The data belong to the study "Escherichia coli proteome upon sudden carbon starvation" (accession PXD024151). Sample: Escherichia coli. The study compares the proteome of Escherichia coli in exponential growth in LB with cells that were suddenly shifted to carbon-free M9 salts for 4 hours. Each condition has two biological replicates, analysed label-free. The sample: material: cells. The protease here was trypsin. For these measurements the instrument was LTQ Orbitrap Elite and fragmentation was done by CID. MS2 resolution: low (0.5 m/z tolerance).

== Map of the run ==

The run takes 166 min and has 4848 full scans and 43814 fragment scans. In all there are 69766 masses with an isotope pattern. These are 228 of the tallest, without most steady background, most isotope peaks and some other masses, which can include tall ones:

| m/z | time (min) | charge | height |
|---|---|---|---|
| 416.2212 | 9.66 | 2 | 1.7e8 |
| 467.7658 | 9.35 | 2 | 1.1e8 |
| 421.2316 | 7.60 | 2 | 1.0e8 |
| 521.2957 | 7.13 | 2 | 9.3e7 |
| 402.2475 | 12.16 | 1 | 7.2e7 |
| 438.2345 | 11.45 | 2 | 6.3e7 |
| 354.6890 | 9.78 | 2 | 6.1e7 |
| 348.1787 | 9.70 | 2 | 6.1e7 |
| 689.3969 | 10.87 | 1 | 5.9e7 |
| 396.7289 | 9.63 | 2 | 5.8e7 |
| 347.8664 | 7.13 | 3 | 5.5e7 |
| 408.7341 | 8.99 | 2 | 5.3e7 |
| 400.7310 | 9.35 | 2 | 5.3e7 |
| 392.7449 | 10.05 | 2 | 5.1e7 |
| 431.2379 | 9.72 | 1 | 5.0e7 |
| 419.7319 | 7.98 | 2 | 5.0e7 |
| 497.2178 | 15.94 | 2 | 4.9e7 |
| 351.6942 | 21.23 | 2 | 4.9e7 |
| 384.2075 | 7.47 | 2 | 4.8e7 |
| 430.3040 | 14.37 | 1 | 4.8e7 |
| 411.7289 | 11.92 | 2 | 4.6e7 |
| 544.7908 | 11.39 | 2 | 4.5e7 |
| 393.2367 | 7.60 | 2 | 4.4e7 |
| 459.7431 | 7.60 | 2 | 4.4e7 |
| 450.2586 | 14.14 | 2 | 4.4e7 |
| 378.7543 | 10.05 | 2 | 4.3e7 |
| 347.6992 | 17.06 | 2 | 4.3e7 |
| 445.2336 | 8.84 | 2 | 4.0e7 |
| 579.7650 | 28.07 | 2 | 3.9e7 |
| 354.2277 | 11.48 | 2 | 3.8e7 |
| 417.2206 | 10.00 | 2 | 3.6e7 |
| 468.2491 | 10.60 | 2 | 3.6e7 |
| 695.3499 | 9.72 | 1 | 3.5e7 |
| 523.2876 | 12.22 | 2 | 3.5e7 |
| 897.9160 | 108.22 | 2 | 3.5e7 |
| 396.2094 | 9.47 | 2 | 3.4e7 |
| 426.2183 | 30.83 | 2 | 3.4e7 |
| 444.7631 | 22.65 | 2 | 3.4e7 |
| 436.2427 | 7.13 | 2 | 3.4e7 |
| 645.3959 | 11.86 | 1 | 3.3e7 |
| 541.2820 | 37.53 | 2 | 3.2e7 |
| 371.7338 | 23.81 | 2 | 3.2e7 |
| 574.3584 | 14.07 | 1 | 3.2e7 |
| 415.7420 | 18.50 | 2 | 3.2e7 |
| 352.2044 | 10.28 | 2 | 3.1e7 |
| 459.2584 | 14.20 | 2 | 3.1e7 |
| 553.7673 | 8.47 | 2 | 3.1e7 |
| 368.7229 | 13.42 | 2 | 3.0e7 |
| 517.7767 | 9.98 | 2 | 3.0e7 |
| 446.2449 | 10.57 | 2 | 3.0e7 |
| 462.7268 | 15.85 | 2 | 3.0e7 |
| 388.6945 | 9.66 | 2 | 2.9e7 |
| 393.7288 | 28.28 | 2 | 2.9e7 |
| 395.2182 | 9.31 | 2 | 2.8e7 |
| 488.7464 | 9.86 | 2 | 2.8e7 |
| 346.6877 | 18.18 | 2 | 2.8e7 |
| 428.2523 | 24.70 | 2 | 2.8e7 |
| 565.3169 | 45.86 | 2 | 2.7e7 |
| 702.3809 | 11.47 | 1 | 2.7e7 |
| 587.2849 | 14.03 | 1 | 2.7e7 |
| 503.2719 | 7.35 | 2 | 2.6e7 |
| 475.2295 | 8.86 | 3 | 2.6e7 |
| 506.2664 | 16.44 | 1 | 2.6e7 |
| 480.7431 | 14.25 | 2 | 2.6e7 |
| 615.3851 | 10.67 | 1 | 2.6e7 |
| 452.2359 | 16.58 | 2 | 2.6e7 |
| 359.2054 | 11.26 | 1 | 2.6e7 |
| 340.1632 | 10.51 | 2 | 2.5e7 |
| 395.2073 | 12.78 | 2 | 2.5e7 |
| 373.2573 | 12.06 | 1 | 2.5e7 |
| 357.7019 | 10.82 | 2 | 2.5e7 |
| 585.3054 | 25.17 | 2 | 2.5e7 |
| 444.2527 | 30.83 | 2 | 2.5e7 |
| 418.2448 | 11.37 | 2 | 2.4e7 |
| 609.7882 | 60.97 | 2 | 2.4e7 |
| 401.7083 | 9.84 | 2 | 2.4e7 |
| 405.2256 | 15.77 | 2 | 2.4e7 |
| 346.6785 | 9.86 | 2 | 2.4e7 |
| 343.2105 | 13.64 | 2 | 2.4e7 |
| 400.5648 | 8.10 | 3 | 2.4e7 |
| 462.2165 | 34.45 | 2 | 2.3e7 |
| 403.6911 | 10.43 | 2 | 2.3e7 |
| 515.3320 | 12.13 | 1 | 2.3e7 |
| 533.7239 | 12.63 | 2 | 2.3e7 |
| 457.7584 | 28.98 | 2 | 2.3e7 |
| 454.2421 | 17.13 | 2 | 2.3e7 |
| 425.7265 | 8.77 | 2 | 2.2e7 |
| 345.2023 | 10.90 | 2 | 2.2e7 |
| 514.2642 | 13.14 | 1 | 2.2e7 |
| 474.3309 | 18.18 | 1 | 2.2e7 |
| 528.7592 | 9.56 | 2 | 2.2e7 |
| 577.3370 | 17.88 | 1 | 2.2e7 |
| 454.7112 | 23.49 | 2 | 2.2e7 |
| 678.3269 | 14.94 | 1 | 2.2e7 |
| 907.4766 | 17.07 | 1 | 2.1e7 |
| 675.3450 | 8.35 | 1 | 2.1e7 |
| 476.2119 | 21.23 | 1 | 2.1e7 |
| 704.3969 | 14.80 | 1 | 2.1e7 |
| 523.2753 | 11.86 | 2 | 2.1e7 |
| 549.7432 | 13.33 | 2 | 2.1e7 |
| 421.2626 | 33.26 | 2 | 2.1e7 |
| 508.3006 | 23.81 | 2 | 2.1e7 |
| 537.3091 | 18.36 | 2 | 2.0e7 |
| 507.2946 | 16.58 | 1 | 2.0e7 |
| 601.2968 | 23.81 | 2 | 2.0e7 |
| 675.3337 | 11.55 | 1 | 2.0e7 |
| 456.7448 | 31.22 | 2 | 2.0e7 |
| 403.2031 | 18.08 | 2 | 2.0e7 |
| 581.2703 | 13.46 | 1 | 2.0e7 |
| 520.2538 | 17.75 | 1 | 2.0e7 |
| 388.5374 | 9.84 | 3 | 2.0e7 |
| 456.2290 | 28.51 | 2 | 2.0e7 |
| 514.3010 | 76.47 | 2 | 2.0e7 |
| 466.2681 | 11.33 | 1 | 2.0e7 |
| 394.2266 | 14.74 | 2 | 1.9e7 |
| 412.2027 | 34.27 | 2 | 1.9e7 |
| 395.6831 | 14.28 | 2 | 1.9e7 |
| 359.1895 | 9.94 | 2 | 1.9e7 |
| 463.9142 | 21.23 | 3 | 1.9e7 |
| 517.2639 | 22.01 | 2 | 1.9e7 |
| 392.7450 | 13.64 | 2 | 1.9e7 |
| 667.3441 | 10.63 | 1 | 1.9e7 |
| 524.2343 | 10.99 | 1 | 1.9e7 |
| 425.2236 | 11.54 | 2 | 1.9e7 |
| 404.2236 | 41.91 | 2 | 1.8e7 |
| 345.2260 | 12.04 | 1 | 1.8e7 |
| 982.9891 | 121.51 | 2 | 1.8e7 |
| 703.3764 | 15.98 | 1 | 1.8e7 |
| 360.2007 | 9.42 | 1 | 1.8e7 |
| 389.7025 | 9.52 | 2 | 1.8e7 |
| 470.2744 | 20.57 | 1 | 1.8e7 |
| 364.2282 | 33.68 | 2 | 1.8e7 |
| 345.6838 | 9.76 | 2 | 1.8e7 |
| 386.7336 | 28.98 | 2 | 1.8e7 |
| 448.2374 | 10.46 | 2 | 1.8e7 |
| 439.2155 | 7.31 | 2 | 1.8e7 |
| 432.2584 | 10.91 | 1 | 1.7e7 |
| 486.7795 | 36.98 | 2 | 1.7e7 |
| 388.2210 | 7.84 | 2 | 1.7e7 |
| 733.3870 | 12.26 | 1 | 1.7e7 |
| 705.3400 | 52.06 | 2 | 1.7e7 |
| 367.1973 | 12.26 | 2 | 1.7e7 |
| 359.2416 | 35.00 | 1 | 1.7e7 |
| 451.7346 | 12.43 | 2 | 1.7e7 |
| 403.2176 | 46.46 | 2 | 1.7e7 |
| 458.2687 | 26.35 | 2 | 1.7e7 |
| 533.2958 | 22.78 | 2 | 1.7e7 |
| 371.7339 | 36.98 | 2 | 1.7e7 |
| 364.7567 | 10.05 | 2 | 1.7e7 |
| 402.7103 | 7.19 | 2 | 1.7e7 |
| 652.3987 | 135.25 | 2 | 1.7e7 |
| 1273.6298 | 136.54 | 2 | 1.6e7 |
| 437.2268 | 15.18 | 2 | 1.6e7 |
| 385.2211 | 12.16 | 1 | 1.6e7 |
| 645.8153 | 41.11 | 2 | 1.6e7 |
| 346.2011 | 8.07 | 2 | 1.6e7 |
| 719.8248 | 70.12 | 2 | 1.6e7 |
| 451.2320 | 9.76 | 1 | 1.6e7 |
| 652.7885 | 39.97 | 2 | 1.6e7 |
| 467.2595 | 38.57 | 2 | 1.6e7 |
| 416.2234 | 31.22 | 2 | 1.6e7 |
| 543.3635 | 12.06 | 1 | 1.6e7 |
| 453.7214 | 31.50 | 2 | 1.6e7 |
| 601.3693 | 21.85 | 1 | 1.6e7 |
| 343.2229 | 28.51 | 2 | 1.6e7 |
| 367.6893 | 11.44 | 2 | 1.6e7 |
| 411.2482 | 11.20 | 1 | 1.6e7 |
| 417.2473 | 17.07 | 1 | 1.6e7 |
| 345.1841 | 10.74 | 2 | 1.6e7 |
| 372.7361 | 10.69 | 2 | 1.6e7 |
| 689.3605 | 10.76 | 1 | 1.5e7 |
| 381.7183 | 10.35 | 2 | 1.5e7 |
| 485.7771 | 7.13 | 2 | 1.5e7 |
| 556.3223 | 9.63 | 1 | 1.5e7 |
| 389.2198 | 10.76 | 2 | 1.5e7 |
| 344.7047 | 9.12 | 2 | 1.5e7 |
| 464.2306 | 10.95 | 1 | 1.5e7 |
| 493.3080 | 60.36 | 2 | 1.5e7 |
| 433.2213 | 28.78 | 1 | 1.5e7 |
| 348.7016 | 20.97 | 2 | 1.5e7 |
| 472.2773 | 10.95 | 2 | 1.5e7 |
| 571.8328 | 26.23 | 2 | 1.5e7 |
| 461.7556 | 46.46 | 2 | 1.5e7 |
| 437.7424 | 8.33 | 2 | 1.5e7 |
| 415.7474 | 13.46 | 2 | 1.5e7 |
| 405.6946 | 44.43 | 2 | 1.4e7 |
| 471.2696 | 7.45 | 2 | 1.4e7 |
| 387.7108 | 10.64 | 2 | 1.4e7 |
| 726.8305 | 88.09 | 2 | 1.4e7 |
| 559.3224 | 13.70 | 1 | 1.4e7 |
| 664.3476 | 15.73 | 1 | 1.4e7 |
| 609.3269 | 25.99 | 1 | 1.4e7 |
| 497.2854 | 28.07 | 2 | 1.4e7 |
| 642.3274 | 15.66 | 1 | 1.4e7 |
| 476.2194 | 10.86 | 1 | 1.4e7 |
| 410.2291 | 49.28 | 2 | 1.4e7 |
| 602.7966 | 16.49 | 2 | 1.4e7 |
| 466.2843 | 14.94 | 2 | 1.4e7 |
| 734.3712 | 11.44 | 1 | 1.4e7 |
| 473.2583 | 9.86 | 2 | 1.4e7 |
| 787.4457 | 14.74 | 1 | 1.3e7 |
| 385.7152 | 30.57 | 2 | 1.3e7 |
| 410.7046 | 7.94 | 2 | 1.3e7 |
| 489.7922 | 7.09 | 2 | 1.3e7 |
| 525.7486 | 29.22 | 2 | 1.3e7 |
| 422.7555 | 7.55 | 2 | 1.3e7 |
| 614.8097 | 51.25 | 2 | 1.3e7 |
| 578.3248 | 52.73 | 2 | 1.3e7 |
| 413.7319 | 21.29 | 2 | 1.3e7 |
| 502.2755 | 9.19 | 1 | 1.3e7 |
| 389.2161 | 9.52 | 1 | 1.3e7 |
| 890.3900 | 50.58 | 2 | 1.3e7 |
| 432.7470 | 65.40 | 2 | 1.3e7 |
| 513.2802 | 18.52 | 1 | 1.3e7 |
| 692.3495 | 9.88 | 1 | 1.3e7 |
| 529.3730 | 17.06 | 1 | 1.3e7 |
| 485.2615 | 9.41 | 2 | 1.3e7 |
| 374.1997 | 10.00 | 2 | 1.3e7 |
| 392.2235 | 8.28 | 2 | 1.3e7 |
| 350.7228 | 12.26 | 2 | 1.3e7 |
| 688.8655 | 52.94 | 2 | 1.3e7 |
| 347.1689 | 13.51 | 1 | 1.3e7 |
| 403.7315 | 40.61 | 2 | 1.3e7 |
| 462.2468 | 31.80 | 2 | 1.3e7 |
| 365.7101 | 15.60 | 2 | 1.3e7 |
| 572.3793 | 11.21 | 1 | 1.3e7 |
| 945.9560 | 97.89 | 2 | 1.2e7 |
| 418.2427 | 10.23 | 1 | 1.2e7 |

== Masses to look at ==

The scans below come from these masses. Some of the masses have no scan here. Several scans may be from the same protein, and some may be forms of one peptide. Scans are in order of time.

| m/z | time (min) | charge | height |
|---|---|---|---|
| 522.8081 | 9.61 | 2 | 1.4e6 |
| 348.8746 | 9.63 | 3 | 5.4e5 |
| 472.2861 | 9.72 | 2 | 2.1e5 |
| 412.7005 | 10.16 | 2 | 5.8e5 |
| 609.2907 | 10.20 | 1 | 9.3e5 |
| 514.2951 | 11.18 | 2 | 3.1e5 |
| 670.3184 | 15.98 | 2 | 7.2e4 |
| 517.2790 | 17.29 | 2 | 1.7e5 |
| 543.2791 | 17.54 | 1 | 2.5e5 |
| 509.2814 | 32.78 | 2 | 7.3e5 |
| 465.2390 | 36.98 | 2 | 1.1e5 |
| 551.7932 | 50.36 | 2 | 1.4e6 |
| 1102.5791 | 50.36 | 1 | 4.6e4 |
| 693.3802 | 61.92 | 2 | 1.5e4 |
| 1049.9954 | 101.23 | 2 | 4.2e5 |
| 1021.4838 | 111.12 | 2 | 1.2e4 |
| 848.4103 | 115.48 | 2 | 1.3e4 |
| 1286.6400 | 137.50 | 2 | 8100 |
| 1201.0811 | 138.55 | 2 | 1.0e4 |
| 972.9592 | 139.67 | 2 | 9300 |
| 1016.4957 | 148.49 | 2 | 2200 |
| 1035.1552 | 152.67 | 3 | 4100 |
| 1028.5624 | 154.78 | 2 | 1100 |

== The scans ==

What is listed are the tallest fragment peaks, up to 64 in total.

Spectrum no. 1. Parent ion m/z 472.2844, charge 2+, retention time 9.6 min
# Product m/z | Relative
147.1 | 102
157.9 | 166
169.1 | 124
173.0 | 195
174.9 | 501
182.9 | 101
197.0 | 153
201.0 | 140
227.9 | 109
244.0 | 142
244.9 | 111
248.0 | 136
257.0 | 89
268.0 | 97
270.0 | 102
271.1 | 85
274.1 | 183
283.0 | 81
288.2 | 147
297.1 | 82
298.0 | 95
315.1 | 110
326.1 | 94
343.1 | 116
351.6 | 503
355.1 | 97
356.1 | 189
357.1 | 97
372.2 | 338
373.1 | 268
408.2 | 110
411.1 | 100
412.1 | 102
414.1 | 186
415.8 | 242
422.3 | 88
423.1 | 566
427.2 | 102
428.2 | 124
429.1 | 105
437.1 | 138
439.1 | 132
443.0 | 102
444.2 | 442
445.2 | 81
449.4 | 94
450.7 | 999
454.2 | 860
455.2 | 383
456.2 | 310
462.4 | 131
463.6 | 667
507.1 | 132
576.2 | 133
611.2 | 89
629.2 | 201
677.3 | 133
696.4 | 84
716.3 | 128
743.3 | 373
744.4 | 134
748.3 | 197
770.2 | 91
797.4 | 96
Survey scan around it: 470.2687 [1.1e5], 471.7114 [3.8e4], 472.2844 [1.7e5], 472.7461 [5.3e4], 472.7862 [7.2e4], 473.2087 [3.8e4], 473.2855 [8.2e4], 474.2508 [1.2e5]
Ion assignments:
147.1: y(1) +K
248.0: y(2) +T
444.2: y(4) +PV
629.2: y(6) +GK
743.3: y(7) +N
415.8: y(8)++ +S
201.0: b(2) +LS
315.1: b(3) +N
696.4: b(7)
797.4: b(8) +T
182.9: b(2)-H2O
297.1: b(3)-H2O
298.0: b(3)-NH3
355.1: b(4)-NH3
173.0: a(2)
372.2: b(4) or y(7)++
463.6: precursor-H2O++
445.2: y(4) isotope
744.4: y(7) isotope
Rank 1: LSNGKPVTK, 0.99

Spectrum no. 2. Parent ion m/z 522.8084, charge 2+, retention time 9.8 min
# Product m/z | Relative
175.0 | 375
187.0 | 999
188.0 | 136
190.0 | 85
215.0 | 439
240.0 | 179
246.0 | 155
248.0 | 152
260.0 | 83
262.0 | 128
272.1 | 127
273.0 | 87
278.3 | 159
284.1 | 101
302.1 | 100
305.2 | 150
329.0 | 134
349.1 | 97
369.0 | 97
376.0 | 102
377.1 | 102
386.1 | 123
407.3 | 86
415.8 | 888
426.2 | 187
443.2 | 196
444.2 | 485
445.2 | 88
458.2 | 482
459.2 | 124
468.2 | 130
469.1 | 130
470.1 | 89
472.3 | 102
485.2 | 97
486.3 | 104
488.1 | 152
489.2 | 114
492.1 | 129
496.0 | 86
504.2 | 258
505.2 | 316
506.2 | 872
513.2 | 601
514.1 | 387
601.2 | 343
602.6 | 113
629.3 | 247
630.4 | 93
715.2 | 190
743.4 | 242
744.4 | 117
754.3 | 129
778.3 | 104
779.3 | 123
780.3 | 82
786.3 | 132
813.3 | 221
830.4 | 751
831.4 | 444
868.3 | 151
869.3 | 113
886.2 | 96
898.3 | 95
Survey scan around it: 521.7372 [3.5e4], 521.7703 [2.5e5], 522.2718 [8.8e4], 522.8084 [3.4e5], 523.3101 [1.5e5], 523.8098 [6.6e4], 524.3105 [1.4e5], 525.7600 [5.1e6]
Relative to scan 1, this peptide measures about 101.05 Da heavier. Recurring here: that scan's y(2), y(4), y(6), y(7) and y(8)++. Moved by the same mass: that scan's b(2) to 302.1 (b(3) here), b(8) to 898.3 (b(9) here).
Ion assignments:
248.0: y(2) +TK
444.2: y(4) +PV
629.3: y(6) +GK
743.4: y(7) +N
830.4: y(8) +S
415.8: y(8)++
472.3: y(9)++ +L
215.0: b(2) +TL
302.1: b(3) +S
601.2: b(6) +NGK
898.3: b(9) +PVT
426.2: y(4)-H2O
813.3: y(8)-NH3
284.1: b(3)-H2O
779.3: b(8)-H2O
187.0: a(2)
445.2: y(4) isotope
630.4: y(6) isotope
744.4: y(7) isotope
831.4: y(8) isotope
Rank 1: TLSNGKPVTK, 0.99

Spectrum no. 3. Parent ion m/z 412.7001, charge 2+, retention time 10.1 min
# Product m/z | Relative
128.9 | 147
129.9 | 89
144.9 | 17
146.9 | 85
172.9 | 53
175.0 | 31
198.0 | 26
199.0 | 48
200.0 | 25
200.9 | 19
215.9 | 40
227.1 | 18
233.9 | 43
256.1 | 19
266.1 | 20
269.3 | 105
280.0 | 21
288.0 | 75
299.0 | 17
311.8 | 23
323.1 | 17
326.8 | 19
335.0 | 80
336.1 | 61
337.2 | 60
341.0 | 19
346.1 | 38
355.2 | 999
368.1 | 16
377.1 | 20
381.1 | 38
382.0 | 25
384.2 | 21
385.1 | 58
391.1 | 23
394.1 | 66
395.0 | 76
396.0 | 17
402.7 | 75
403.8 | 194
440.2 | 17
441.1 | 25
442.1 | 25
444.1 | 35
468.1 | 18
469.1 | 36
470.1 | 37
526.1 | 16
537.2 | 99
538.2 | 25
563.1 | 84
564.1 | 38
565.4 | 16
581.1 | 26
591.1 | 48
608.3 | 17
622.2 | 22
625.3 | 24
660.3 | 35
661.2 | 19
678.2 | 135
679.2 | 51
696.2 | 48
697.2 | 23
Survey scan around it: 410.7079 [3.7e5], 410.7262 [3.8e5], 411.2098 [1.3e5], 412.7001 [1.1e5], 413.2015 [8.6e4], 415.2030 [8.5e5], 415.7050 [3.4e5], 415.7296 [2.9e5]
Ion assignments:
146.9: y(1) +K
233.9: y(2) +S
381.1: y(3) +F
537.2: y(4) +R
269.3: y(4)++
355.2: y(6)++ +GD
172.9: b(2) +DG
288.0: b(3) +D
444.1: b(4) +R
591.1: b(5) +F
678.2: b(6) +S
128.9: y(1)-H2O
563.1: a(5)
403.8: precursor-H2O++
538.2: y(4) isotope
679.2: b(6) isotope
Rank 1: DGDRFSK, 0.99

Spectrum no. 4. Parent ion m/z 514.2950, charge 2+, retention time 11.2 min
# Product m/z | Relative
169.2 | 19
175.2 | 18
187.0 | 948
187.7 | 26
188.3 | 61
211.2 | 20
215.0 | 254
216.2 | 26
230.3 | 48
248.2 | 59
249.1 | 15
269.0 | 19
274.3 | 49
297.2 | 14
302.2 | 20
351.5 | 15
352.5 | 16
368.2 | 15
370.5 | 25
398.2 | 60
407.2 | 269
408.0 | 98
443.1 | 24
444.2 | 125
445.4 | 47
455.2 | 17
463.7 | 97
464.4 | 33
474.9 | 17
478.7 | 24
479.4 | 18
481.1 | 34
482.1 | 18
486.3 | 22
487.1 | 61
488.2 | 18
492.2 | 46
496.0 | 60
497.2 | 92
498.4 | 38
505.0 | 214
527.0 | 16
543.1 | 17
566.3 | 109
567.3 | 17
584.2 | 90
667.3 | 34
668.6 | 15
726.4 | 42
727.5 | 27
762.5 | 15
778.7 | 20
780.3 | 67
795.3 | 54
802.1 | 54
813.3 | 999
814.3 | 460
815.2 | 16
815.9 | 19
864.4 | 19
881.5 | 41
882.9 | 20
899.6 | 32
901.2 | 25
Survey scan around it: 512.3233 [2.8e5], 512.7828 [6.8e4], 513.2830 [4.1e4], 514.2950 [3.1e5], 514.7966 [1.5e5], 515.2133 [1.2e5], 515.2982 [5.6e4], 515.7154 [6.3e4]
Compared with scan 2, this peptide measures about 17.03 Da lighter. Recurring here: scan 2's b(2), b(3), y(2) and y(4). Shifted by that mass, divided by the ion's charge: that scan's b(6) to 584.2, b(9) to 881.5, y(7) to 726.4, y(8) to 813.3, y(8)++ to 407.2.
Ion assignments:
248.2: y(2) +TK
444.2: y(4) +PV
726.4: y(7) +N[-17.0265]GK
813.3: y(8) +S
407.2: y(8)++
463.7: y(9)++ +L
215.0: b(2) +TL
302.2: b(3) +S
584.2: b(6) +N[-17.0265]GK
780.3: b(8) +PV
881.5: b(9) +T
795.3: y(8)-H2O
566.3: b(6)-H2O
187.0: a(2)
505.0: precursor-H2O++
445.4: y(4) isotope
814.3: y(8) isotope
Rank 1: TLSN[-17.0265]GKPVTK, 0.55

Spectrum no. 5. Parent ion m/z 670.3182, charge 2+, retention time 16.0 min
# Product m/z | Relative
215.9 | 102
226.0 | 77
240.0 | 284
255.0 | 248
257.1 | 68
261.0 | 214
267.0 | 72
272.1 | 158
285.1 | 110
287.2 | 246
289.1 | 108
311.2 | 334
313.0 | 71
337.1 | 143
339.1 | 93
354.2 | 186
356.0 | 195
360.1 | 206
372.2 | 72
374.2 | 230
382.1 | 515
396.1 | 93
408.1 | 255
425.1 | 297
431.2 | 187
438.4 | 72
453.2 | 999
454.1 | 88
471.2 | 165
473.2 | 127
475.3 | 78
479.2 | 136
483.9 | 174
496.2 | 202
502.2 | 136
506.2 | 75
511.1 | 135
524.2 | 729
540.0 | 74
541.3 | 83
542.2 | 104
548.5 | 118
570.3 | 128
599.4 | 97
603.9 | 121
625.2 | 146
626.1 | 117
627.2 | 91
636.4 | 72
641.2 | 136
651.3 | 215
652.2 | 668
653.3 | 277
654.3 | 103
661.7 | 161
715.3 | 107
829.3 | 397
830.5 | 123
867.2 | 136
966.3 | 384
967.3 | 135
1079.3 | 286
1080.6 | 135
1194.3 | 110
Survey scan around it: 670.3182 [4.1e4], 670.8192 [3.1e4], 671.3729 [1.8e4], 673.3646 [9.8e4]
Ion assignments:
261.0: y(2) +NK
374.2: y(3) +L
473.2: y(4) +V
715.3: y(6) +NQ
829.3: y(7) +N
511.1: b(4)
625.2: b(5) +N
313.0: b(5)++
867.2: b(7) +NQ
1079.3: b(9) +VL
356.0: b(3)-H2O
483.9: y(8)++ or b(8)++
966.3: y(8) or b(8)
830.5: y(7) isotope
Rank 1: DEEHNNQVLNK, 0.99

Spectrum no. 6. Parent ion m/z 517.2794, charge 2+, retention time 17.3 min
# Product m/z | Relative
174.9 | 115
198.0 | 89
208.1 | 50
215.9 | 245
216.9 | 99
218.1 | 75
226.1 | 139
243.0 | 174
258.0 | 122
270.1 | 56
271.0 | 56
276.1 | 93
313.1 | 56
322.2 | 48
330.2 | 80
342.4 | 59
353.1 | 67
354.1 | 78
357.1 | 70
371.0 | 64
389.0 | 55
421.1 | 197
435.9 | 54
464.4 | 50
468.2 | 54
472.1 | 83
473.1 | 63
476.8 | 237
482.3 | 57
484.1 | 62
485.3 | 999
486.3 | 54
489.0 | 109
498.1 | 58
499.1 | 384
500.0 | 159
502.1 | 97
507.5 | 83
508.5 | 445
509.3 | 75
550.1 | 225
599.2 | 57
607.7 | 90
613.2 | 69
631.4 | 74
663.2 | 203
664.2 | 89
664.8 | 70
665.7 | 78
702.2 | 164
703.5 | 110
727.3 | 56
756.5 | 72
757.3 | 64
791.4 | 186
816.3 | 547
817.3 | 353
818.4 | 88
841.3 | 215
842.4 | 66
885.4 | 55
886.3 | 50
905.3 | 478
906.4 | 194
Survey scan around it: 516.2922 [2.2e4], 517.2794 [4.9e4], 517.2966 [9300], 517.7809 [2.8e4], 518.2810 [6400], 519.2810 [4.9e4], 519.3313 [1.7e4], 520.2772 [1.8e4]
Ion assignments:
174.9: y(1) +R
421.1: y(3) +VM[+15.9949]
550.1: y(4) +E
663.2: y(5) +L
791.4: y(6) +Q
905.3: y(7) +N
243.0: b(2) +KN
371.0: b(3) +Q
484.1: b(4) +L
613.2: b(5) +E
226.1: b(2)-NH3
353.1: b(3)-H2O
354.1: b(3)-NH3
841.3: b(7)-H2O
508.5: precursor-H2O++
664.2: y(5) isotope
906.4: y(7) isotope
Rank 1: KNQLEVM[+15.9949]R, 0.99

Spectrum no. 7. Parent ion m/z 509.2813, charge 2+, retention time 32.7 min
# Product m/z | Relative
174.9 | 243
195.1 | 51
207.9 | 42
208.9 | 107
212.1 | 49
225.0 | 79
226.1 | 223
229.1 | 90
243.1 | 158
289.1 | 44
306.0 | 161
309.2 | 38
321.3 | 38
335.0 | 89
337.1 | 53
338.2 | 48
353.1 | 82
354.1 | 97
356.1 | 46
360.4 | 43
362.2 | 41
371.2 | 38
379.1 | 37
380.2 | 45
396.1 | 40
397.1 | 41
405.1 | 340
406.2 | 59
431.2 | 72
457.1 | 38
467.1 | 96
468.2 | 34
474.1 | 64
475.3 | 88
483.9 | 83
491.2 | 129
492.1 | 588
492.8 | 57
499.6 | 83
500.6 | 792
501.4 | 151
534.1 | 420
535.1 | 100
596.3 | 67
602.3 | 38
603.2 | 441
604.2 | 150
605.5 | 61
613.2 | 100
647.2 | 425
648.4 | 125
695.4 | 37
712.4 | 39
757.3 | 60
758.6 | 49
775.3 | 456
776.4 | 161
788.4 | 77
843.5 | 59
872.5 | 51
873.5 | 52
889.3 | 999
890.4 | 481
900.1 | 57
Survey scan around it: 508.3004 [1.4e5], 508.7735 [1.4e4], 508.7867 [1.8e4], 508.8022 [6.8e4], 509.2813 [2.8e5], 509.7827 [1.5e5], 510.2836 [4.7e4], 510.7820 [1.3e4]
Against scan 6, this peptide measures about 16.00 Da lighter. The peaks in common include scan 6's b(2), b(3), b(5) and y(1). Moved by the same mass: that scan's y(3) to 405.1, y(4) to 534.1, y(5) to 647.2, y(6) to 775.3, y(7) to 889.3.
Ion assignments:
174.9: y(1) +R
306.0: y(2) +M
405.1: y(3) +V
534.1: y(4) +E
647.2: y(5) +L
775.3: y(6) +Q
889.3: y(7) +N
243.1: b(2) +KN
371.2: b(3) +Q
613.2: b(5) +LE
712.4: b(6) +V
843.5: b(7) +M
289.1: y(2)-NH3
757.3: y(6)-H2O
225.0: b(2)-H2O
226.1: b(2)-NH3
353.1: b(3)-H2O
354.1: b(3)-NH3
467.1: b(4)-NH3
596.3: b(5)-NH3
500.6: precursor-H2O++
406.2: y(3) isotope
468.2: b(4)-NH3 isotope
535.1: y(4) isotope
648.4: y(5) isotope
776.4: y(6) isotope
890.4: y(7) isotope
Rank 1: KNQLEVMR, 0.99

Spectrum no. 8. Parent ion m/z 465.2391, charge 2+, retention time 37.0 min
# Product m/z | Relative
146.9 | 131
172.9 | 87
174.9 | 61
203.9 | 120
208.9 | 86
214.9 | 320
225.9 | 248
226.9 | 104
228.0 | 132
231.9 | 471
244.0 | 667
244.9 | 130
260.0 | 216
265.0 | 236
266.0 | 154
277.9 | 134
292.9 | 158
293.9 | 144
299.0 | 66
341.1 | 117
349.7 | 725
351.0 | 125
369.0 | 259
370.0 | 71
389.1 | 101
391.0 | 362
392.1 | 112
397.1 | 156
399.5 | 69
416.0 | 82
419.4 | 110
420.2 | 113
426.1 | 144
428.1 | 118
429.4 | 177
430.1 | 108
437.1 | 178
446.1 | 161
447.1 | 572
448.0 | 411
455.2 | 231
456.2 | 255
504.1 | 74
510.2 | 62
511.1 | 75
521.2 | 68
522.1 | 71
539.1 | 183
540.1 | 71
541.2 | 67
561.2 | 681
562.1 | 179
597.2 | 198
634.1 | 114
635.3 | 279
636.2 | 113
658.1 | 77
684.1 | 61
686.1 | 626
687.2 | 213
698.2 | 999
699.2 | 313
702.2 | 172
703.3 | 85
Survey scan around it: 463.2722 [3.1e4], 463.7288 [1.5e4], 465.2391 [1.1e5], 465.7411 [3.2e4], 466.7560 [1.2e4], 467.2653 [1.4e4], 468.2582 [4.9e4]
Ion assignments:
146.9: y(1) +K
244.0: y(2) +P
391.0: y(3) +F
504.1: y(4) +L
561.2: y(5) +G
698.2: y(6) +H
349.7: y(6)++
231.9: b(2) +AC[+57.0215]
369.0: b(3) +H
426.1: b(4) +G
539.1: b(5) +L
686.1: b(6) +F
351.0: b(3)-H2O
521.2: b(5)-H2O
522.1: b(5)-NH3
203.9: a(2)
341.1: a(3)
511.1: a(5)
658.1: a(6)
456.2: precursor-H2O++
370.0: b(3) isotope
392.1: y(3) isotope
540.1: b(5) isotope
562.1: y(5) isotope
687.2: b(6) isotope
699.2: y(6) isotope
Rank 1: AC[+57.0215]HGLFPK, 0.99

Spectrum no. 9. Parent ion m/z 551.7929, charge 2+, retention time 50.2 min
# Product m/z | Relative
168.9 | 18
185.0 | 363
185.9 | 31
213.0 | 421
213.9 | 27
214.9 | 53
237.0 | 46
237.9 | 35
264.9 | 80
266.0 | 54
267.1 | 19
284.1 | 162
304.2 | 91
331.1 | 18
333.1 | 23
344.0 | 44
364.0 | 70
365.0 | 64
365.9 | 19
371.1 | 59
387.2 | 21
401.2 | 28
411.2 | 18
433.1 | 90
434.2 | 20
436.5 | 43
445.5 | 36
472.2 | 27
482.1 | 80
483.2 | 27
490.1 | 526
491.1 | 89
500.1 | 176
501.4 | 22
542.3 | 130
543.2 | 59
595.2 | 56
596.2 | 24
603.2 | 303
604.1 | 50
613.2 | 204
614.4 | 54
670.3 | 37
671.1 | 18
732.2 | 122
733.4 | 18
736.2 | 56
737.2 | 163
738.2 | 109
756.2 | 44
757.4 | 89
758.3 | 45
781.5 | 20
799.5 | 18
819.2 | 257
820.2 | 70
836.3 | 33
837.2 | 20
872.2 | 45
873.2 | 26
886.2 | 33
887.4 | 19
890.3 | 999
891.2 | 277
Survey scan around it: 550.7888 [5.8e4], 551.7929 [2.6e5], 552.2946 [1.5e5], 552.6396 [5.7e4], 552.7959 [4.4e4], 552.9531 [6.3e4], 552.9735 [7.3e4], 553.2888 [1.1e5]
Ion assignments:
304.2: y(2) +ER
433.1: y(3) +E
490.1: y(4) +G
603.2: y(5) +L
732.2: y(6) +E
819.2: y(7) +S
890.3: y(8) +A
445.5: y(8)++
213.0: b(2) +VI
284.1: b(3) +A
371.1: b(4) +S
500.1: b(5) +E
613.2: b(6) +L
670.3: b(7) +G
482.1: b(5)-H2O
595.2: b(6)-H2O
185.0: a(2)
434.2: y(3) isotope
483.2: b(5)-H2O isotope
491.1: y(4) isotope
596.2: b(6)-H2O isotope
604.1: y(5) isotope
614.4: b(6) isotope
733.4: y(6) isotope
820.2: y(7) isotope
891.2: y(8) isotope
Rank 1: VIASELGEER, 0.99

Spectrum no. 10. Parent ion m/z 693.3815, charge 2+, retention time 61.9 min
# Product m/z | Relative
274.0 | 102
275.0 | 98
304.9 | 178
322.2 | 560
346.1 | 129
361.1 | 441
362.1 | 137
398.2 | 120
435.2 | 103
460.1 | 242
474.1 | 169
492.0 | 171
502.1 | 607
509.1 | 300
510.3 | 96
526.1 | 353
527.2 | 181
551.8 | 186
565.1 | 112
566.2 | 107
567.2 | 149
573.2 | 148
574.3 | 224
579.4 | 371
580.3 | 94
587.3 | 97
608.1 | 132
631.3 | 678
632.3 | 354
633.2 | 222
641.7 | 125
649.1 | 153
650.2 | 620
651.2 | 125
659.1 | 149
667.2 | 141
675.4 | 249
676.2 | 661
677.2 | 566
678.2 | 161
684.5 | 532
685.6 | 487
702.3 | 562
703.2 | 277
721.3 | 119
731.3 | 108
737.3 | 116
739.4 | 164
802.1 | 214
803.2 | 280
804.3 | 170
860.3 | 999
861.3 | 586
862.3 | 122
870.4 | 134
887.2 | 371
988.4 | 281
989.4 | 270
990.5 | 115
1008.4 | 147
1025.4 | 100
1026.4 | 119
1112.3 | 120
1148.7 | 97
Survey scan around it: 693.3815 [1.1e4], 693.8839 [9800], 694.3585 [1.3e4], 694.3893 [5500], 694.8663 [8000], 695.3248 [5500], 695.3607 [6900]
Ion assignments:
274.0: y(2) +VR
361.1: y(3) +S
460.1: y(4) +V
574.3: y(5) +N
631.3: y(6) +G
702.3: y(7) +A
803.2: y(8) +T
860.3: y(9) +G
988.4: y(10) +Q
551.8: y(11)++ +N
398.2: b(4)
526.1: b(5) +Q
1025.4: b(11)
1112.3: b(12) +S
509.1: b(5)-NH3
565.1: b(6)-H2O
667.2: b(7)-NH3
737.3: b(8)-H2O
1008.4: b(11)-NH3
684.5: precursor-H2O++
362.1: y(3) isotope
510.3: b(5)-NH3 isotope
632.3: y(6) isotope
703.2: y(7) isotope
804.3: y(8) isotope
861.3: y(9) isotope
Rank 1: LGLNQGTAGNVSVR, 0.99

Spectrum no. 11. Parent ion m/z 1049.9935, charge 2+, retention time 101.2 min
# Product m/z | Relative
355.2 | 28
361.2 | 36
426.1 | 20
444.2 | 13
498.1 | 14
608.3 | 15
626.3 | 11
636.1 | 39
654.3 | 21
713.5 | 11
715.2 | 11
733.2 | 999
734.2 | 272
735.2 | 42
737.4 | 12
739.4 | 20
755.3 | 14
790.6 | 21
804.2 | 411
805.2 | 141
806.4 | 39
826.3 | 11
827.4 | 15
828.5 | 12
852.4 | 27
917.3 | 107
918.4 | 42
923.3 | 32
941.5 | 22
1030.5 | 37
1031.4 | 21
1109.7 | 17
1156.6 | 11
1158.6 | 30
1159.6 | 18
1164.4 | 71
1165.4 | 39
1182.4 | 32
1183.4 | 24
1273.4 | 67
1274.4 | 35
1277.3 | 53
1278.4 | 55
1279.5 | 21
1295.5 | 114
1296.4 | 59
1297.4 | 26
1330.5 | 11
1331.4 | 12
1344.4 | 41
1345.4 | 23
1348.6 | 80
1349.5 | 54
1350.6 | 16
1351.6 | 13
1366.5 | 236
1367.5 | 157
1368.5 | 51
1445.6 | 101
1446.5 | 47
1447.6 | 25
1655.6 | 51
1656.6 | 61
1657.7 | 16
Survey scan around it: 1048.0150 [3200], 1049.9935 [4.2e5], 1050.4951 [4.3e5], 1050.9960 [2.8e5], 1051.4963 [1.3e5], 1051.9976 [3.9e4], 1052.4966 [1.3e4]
Ion assignments:
361.2: y(3) +GER
733.2: y(6) +PC[+57.0215]D
804.2: y(7) +A
917.3: y(8) +L
1030.5: y(9) +L
1158.6: y(10) +Q
1273.4: y(11) +D
1344.4: y(12) +A
1445.6: y(13) +T
1655.6: y(15) +PI
654.3: b(6)
755.3: b(7) +T
826.3: b(8) +A
941.5: b(9) +D
1182.4: b(11) +QL
1295.5: b(12) +L
1366.5: b(13) +A
426.1: b(4)-H2O
923.3: b(9)-H2O
1164.4: b(11)-H2O
1278.4: b(12)-NH3
1348.6: b(13)-H2O
734.2: y(6) isotope
805.2: y(7) isotope
918.4: y(8) isotope
1031.4: y(9) isotope
1159.6: y(10) isotope
1183.4: b(11) isotope
1274.4: y(11) isotope
1279.5: b(12)-NH3 isotope
1296.4: b(12) isotope
1345.4: y(12) isotope
1367.5: b(13) isotope
1656.6: y(15) isotope
Rank 1: EQDAPITADQLLAPC[+57.0215]DGER, 0.99

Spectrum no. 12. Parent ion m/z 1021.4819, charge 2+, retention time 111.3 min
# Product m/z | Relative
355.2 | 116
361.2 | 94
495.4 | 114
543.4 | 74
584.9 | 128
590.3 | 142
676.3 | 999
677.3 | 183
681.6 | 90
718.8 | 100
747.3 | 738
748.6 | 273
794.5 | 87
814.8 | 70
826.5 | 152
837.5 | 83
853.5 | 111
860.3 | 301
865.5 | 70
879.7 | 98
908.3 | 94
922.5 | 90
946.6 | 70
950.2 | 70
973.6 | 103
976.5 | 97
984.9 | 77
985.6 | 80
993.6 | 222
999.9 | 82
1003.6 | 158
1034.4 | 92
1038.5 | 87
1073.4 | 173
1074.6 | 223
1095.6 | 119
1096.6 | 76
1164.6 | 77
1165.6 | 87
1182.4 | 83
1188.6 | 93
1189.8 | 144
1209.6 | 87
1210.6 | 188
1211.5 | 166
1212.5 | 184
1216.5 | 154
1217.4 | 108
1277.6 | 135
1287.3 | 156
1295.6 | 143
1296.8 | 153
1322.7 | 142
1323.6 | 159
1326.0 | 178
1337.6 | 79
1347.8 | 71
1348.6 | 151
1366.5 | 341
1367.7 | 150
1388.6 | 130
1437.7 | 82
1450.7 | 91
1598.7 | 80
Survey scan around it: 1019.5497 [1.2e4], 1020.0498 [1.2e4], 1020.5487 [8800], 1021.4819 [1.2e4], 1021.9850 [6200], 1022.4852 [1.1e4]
Compared with scan 11, the neutral mass is about 57.02 Da lighter. Recurring here: scan 11's b(11), b(12), b(13) and y(3). Shifted by that mass: that scan's y(6) to 676.3, y(7) to 747.3, y(8) to 860.3, y(9) to 973.6, y(11) to 1216.5.
Ion assignments:
361.2: y(3) +GER
676.3: y(6) +PCD
747.3: y(7) +A
860.3: y(8) +L
973.6: y(9) +L
1216.5: y(11) +DQ
1287.3: y(12) +A
1388.6: y(13) +T
1598.7: y(15) +PI
1182.4: b(11)
1295.6: b(12) +L
1366.5: b(13) +A
355.2: b(3)-H2O
1164.6: b(11)-H2O
1165.6: b(11)-NH3
1277.6: b(12)-H2O
1348.6: b(13)-H2O
826.5: b(8) or y(16)-H2O++
677.3: y(6) isotope
1217.4: y(11) isotope
1367.7: b(13) isotope
Rank 1: EQDAPITADQLLAPCDGER, 0.99

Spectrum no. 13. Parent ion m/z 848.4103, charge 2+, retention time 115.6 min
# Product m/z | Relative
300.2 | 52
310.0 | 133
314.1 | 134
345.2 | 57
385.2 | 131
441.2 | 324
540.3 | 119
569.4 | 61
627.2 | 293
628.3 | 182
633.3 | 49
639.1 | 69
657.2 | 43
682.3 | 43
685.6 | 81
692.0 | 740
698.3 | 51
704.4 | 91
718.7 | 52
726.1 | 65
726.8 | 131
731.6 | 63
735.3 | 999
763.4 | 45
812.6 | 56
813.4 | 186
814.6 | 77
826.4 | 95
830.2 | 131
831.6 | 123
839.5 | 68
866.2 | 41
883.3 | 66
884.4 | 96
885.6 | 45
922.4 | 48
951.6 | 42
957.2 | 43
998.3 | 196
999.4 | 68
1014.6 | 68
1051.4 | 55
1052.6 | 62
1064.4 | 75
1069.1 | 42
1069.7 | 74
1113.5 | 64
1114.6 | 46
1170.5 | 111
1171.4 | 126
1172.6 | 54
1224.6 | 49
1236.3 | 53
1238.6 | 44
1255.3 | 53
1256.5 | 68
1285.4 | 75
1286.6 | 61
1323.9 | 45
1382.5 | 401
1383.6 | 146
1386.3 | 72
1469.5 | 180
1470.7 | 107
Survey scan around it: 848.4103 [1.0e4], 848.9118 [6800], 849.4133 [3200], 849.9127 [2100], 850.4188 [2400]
Ion assignments:
310.0: y(2) +YK
441.2: y(3) +M
540.3: y(4) +V
627.2: y(5) +S
813.4: y(6) +W
884.4: y(7) +A
998.3: y(8) +N
1113.5: y(9) +D
1170.5: y(10) +G
1285.4: y(11) +D
1382.5: y(12) +P
692.0: y(12)++
1469.5: y(13) +S
735.3: y(13)++
314.1: b(3) +LLS
698.3: b(7)
883.3: b(9) +NA
1051.4: b(10)-H2O
1238.6: b(12)-NH3
839.5: precursor-H2O++
885.6: y(7) isotope
999.4: y(8) isotope
1114.6: y(9) isotope
1383.6: y(12) isotope
Rank 1: LLSPDGDNAWSVMYK, 0.99

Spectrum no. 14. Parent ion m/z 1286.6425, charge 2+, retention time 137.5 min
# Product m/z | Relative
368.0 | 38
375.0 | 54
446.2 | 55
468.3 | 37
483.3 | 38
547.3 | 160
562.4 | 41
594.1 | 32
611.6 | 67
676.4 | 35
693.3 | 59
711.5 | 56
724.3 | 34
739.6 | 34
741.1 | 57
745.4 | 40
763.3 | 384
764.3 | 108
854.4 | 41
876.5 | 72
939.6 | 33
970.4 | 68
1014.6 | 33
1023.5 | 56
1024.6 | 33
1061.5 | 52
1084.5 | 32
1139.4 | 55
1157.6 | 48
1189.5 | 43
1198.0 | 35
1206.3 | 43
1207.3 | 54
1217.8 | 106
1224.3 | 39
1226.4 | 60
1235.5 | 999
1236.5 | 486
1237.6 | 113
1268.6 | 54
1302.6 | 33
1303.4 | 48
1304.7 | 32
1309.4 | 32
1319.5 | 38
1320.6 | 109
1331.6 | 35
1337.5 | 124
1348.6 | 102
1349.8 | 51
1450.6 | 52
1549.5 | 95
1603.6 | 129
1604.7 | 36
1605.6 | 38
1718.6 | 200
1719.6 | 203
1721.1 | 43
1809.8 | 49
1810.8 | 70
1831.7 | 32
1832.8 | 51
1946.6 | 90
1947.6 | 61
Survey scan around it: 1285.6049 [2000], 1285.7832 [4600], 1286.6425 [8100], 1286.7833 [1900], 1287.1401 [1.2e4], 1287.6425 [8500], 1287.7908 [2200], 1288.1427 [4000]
Ion assignments:
375.0: y(3) +SIR
446.2: y(4) +A
547.3: y(5) +T
676.4: y(6) +E
763.3: y(7) +S
876.5: y(8) +I
1023.5: y(9) +F
1235.5: y(11) +PD
1348.6: y(12) +L
1603.6: y(15) +N[-17.0265]GT
1718.6: y(16) +D
1831.7: y(17) +I
1946.6: y(18) +D
741.1: b(6)
854.4: b(7) +I
1224.3: b(11)
1337.5: b(12) +L
1549.5: b(14) +PD
1809.8: b(16) +FI
1331.6: y(12)-NH3
724.3: b(6)-NH3
1207.3: b(11)-NH3
1319.5: b(12)-H2O
1320.6: b(12)-NH3
1309.4: a(12)
764.3: y(7) isotope
1024.6: y(9) isotope
1236.5: y(11) isotope
1604.7: y(15) isotope
1719.6: y(16) isotope
1947.6: y(18) isotope
Rank 1: IQQQQDIDN[-17.0265]GTLPDFISETASIR, 0.75

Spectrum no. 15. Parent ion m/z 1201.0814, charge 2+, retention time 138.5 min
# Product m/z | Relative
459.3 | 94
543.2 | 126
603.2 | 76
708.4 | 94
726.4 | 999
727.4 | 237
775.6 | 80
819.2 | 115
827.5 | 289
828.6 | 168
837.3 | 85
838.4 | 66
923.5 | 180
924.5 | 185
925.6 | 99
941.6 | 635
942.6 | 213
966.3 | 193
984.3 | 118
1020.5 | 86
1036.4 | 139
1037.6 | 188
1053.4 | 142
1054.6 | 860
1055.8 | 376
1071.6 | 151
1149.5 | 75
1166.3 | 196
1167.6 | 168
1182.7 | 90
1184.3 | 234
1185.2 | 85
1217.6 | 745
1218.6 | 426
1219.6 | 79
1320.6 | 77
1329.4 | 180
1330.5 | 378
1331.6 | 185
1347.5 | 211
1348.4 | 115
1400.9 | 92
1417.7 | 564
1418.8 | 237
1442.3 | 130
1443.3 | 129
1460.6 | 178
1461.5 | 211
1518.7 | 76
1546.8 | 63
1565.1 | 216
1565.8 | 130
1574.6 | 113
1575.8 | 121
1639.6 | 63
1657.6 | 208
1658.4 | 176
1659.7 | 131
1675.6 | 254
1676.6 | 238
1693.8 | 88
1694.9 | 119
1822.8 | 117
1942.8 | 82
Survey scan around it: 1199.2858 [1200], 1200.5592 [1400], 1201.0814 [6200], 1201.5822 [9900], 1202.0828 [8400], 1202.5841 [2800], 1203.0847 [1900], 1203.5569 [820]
Ion assignments:
459.3: y(4)
726.4: y(7) +PGL
827.5: y(8) +T
941.6: y(9) +N
1054.6: y(10) +L
1217.6: y(11) +Y
1330.5: y(12) +L
1417.7: y(13) +S
1693.8: y(15) +EF
1822.8: y(16) +E
837.3: b(7)
984.3: b(8) +F
1184.3: b(10) +SL
1347.5: b(11) +Y
1460.6: b(12) +L
1574.6: b(13) +N
1675.6: b(14) +T
1942.8: b(17) +PGL
923.5: y(9)-H2O
924.5: y(9)-NH3
1037.6: y(10)-NH3
1546.8: y(14)-H2O
819.2: b(7)-H2O
966.3: b(8)-H2O
1053.4: b(9)-H2O
1166.3: b(10)-H2O
1329.4: b(11)-H2O
1657.6: b(14)-H2O
708.4: y(7)-H2O or b(6)
727.4: y(7) isotope
828.6: y(8) isotope
925.6: y(9)-NH3 isotope
942.6: y(9) isotope
1185.2: b(10) isotope
1218.6: y(11) isotope
1331.6: y(12) isotope
1348.4: b(11) isotope
1418.8: y(13) isotope
1676.6: b(14) isotope
Rank 1: EC[+57.0215]MSAEEFSLYLNTPGLQLAK, 0.99

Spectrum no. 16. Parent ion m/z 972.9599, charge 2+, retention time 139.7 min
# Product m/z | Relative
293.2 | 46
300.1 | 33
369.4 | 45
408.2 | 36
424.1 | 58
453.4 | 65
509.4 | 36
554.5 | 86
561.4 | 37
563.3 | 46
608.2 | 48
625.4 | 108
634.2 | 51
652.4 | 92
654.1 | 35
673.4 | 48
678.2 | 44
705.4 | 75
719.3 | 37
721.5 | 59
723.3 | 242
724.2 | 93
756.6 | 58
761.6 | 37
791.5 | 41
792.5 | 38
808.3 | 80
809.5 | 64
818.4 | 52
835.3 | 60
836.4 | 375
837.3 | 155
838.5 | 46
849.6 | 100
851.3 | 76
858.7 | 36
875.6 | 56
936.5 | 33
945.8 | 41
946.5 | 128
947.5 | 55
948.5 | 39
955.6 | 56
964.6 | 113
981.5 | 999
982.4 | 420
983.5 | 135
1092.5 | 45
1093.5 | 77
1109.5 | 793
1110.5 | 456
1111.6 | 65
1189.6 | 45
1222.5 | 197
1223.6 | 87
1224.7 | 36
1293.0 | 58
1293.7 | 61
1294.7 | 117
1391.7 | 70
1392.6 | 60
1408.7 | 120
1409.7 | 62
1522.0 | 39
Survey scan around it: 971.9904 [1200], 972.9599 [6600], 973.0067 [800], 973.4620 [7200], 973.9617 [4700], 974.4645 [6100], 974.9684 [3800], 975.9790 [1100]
Ion assignments:
453.4: y(3) +MFR
554.5: y(4) +T
625.4: y(5) +A
981.5: y(8) +PQM
1109.5: y(9) +Q
1222.5: y(10) +I
1293.7: y(11) +A
1408.7: y(12) +D
1522.0: y(13) +L
761.6: y(13)++
293.2: b(2) +YE
424.1: b(3) +M
652.4: b(5) +LD
723.3: b(6) +A
836.4: b(7) +I
1189.6: b(10) +QPQ
608.2: y(5)-NH3
1092.5: y(9)-NH3
634.2: b(5)-H2O
705.4: b(6)-H2O
818.4: b(7)-H2O
946.5: b(8)-H2O
509.4: a(4)
808.3: a(7)
936.5: a(8)
724.2: b(6) isotope
837.3: b(7) isotope
982.4: y(8) isotope
1110.5: y(9) isotope
1223.6: y(10) isotope
1409.7: y(12) isotope
Rank 1: YEMLDAIQPQMATMFR, 0.99

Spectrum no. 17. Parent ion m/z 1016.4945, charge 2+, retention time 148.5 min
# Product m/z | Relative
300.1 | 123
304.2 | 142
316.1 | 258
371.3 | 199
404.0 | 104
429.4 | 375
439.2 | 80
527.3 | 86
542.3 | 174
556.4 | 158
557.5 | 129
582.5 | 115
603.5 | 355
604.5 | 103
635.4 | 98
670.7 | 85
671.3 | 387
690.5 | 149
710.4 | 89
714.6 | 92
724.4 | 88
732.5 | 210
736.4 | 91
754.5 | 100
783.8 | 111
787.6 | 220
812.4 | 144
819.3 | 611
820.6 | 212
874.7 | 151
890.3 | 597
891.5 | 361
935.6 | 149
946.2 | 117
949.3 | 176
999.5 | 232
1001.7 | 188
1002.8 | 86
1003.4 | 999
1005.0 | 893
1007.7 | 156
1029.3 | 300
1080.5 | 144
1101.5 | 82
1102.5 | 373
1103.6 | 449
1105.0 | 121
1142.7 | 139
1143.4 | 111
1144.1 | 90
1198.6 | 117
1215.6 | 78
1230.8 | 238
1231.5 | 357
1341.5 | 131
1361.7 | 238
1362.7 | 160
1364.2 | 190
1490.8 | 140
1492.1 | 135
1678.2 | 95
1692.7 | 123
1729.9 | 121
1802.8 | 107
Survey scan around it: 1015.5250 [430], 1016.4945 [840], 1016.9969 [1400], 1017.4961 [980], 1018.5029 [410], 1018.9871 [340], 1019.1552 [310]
Relative to scan 9, this peptide measures about 929.40 Da heavier. The peaks in common include scan 9's y(2), y(5), y(6), y(7) and y(8). Moved by the same mass: that scan's b(2) to 1142.7 (b(10) here).
Ion assignments:
304.2: y(2) +ER
603.5: y(5) +LGE
732.5: y(6) +E
819.3: y(7) +S
890.3: y(8) +A
1003.4: y(9) +I
1102.5: y(10) +V
1230.8: y(11) +K
1361.7: y(12) +M
1490.8: y(13) +E
542.3: b(5)
671.3: b(6) +E
1029.3: b(9) +MKV
1142.7: b(10) +I
1007.7: precursor-H2O++
604.5: y(5) isotope
891.5: y(8) isotope
1362.7: y(12) isotope
Rank 1: [-17.0265]-QMLGEEMKVIASELGEER, 0.99

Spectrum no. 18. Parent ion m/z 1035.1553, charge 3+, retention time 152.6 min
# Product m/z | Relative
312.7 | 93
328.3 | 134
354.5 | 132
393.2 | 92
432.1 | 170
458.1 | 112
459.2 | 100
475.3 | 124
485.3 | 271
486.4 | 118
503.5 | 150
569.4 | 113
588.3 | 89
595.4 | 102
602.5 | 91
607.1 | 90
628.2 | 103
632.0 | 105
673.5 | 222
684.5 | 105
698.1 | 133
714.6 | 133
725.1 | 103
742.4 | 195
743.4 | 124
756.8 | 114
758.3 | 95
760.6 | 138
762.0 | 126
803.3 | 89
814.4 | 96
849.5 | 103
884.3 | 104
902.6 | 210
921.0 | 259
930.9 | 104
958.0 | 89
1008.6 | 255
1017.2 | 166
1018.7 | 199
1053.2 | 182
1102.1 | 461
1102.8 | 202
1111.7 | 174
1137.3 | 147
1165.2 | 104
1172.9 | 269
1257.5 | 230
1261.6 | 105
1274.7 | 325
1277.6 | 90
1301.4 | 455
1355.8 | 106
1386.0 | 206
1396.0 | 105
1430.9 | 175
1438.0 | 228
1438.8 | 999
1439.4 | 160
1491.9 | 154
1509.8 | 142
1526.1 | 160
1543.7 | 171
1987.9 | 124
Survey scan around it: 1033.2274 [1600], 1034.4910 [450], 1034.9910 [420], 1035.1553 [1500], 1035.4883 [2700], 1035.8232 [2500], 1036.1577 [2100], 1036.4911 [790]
Ion assignments:
684.5: y(11)++
1008.6: y(16)++
1137.3: y(18)++ +AW
1172.9: y(19)++ +A
1301.4: y(21)++ +QE
1438.0: y(23)++ +SW
902.6: b(8)
1274.7: b(10) +WW
485.3: b(4)-H2O
742.4: b(6)-H2O
814.4: b(7)-NH3
884.3: b(8)-H2O
1257.5: b(10)-NH3
803.3: a(7)
486.4: b(4)-H2O isotope
Rank 1: TQSWQEAAWWSEVFSYAEDRFNLPR, 0.90

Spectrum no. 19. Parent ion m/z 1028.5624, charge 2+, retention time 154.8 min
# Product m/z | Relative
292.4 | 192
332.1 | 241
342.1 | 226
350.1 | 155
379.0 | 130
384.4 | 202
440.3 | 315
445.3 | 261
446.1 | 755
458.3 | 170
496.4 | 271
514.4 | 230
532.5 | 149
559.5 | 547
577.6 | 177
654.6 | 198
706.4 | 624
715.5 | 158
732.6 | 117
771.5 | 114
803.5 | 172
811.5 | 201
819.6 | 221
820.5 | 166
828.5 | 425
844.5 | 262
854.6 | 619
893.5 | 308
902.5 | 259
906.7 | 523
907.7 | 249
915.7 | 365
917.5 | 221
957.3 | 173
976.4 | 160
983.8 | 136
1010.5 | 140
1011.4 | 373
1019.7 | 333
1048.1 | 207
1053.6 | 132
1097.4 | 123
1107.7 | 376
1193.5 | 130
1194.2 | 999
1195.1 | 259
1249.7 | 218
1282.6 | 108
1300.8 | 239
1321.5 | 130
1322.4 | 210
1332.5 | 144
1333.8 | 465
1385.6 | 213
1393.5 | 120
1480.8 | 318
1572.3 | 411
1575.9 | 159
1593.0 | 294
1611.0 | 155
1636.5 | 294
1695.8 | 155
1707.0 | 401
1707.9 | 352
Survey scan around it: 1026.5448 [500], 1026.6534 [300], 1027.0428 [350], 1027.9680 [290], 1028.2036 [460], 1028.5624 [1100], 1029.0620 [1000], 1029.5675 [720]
Ion assignments:
446.1: y(4)
559.5: y(5) +L
706.4: y(6) +F
819.6: y(7) +L
906.7: y(8) +S
1707.0: y(16)
350.1: b(3) +TFT
1611.0: b(15)
332.1: b(3)-H2O
1593.0: b(15)-H2O or y(15)-NH3
907.7: y(8) isotope
1707.9: y(16) isotope
Rank 1: TFTPSESLSSLSLFLSLAR, 0.90

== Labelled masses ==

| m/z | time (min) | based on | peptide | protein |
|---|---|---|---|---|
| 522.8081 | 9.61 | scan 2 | TLSNGKPVTK | aceB |
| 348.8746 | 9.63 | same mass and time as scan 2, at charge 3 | TLSNGKPVTK | aceB |
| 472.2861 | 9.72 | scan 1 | LSNGKPVTK | aceB |
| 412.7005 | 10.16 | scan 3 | DGDRFSK | pgi |
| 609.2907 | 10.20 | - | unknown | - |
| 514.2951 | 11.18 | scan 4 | TLSN[-17.0265]GKPVTK (uncertain) | aceB, if the peptide is right |
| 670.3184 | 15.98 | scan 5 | DEEHNNQVLNK | aceB |
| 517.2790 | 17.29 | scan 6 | KNQLEVM[+15.9949]R | aceB |
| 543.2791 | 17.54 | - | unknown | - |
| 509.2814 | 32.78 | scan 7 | KNQLEVMR | aceB |
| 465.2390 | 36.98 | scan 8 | AC[+57.0215]HGLFPK | ybjX |
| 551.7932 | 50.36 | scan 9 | VIASELGEER | aceB |
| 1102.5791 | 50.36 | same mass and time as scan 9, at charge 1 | VIASELGEER | aceB |
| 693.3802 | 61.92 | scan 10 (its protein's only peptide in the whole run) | LGLNQGTAGNVSVR | fucA (rests on one peptide) |
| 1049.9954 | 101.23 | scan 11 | EQDAPITADQLLAPC[+57.0215]DGER | aceB |
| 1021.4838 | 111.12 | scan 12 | EQDAPITADQLLAPCDGER | aceB |
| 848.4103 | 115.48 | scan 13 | LLSPDGDNAWSVMYK | yejG |
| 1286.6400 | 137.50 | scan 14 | IQQQQDIDN[-17.0265]GTLPDFISETASIR (uncertain) | aceB, if the peptide is right |
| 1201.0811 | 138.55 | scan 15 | EC[+57.0215]MSAEEFSLYLNTPGLQLAK | ybjX |
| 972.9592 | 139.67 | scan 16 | YEMLDAIQPQMATMFR | ybjX |
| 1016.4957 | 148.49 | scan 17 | [-17.0265]-QMLGEEMKVIASELGEER | aceB |
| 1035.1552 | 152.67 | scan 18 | TQSWQEAAWWSEVFSYAEDRFNLPR | aceB |
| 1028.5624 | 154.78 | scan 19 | TFTPSESLSSLSLFLSLAR | ybjX |

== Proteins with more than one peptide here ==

- Scans 1, 2, 5, 6, 7, 9, 11, 12, 17 and 18: 8 peptides of Malate synthase A (aceB, P08997). These scans cover residues 216-240, 338-348, 387-413, 467-476 and 481-498 of its 533 residues. Scans 4 and 14 may belong here too.
- Scans 8, 15, 16 and 19: 4 peptides of Uncharacterized protein YbjX (ybjX, P75829). These scans cover residues 22-40, 123-143, 219-226 and 314-329 of its 330 residues.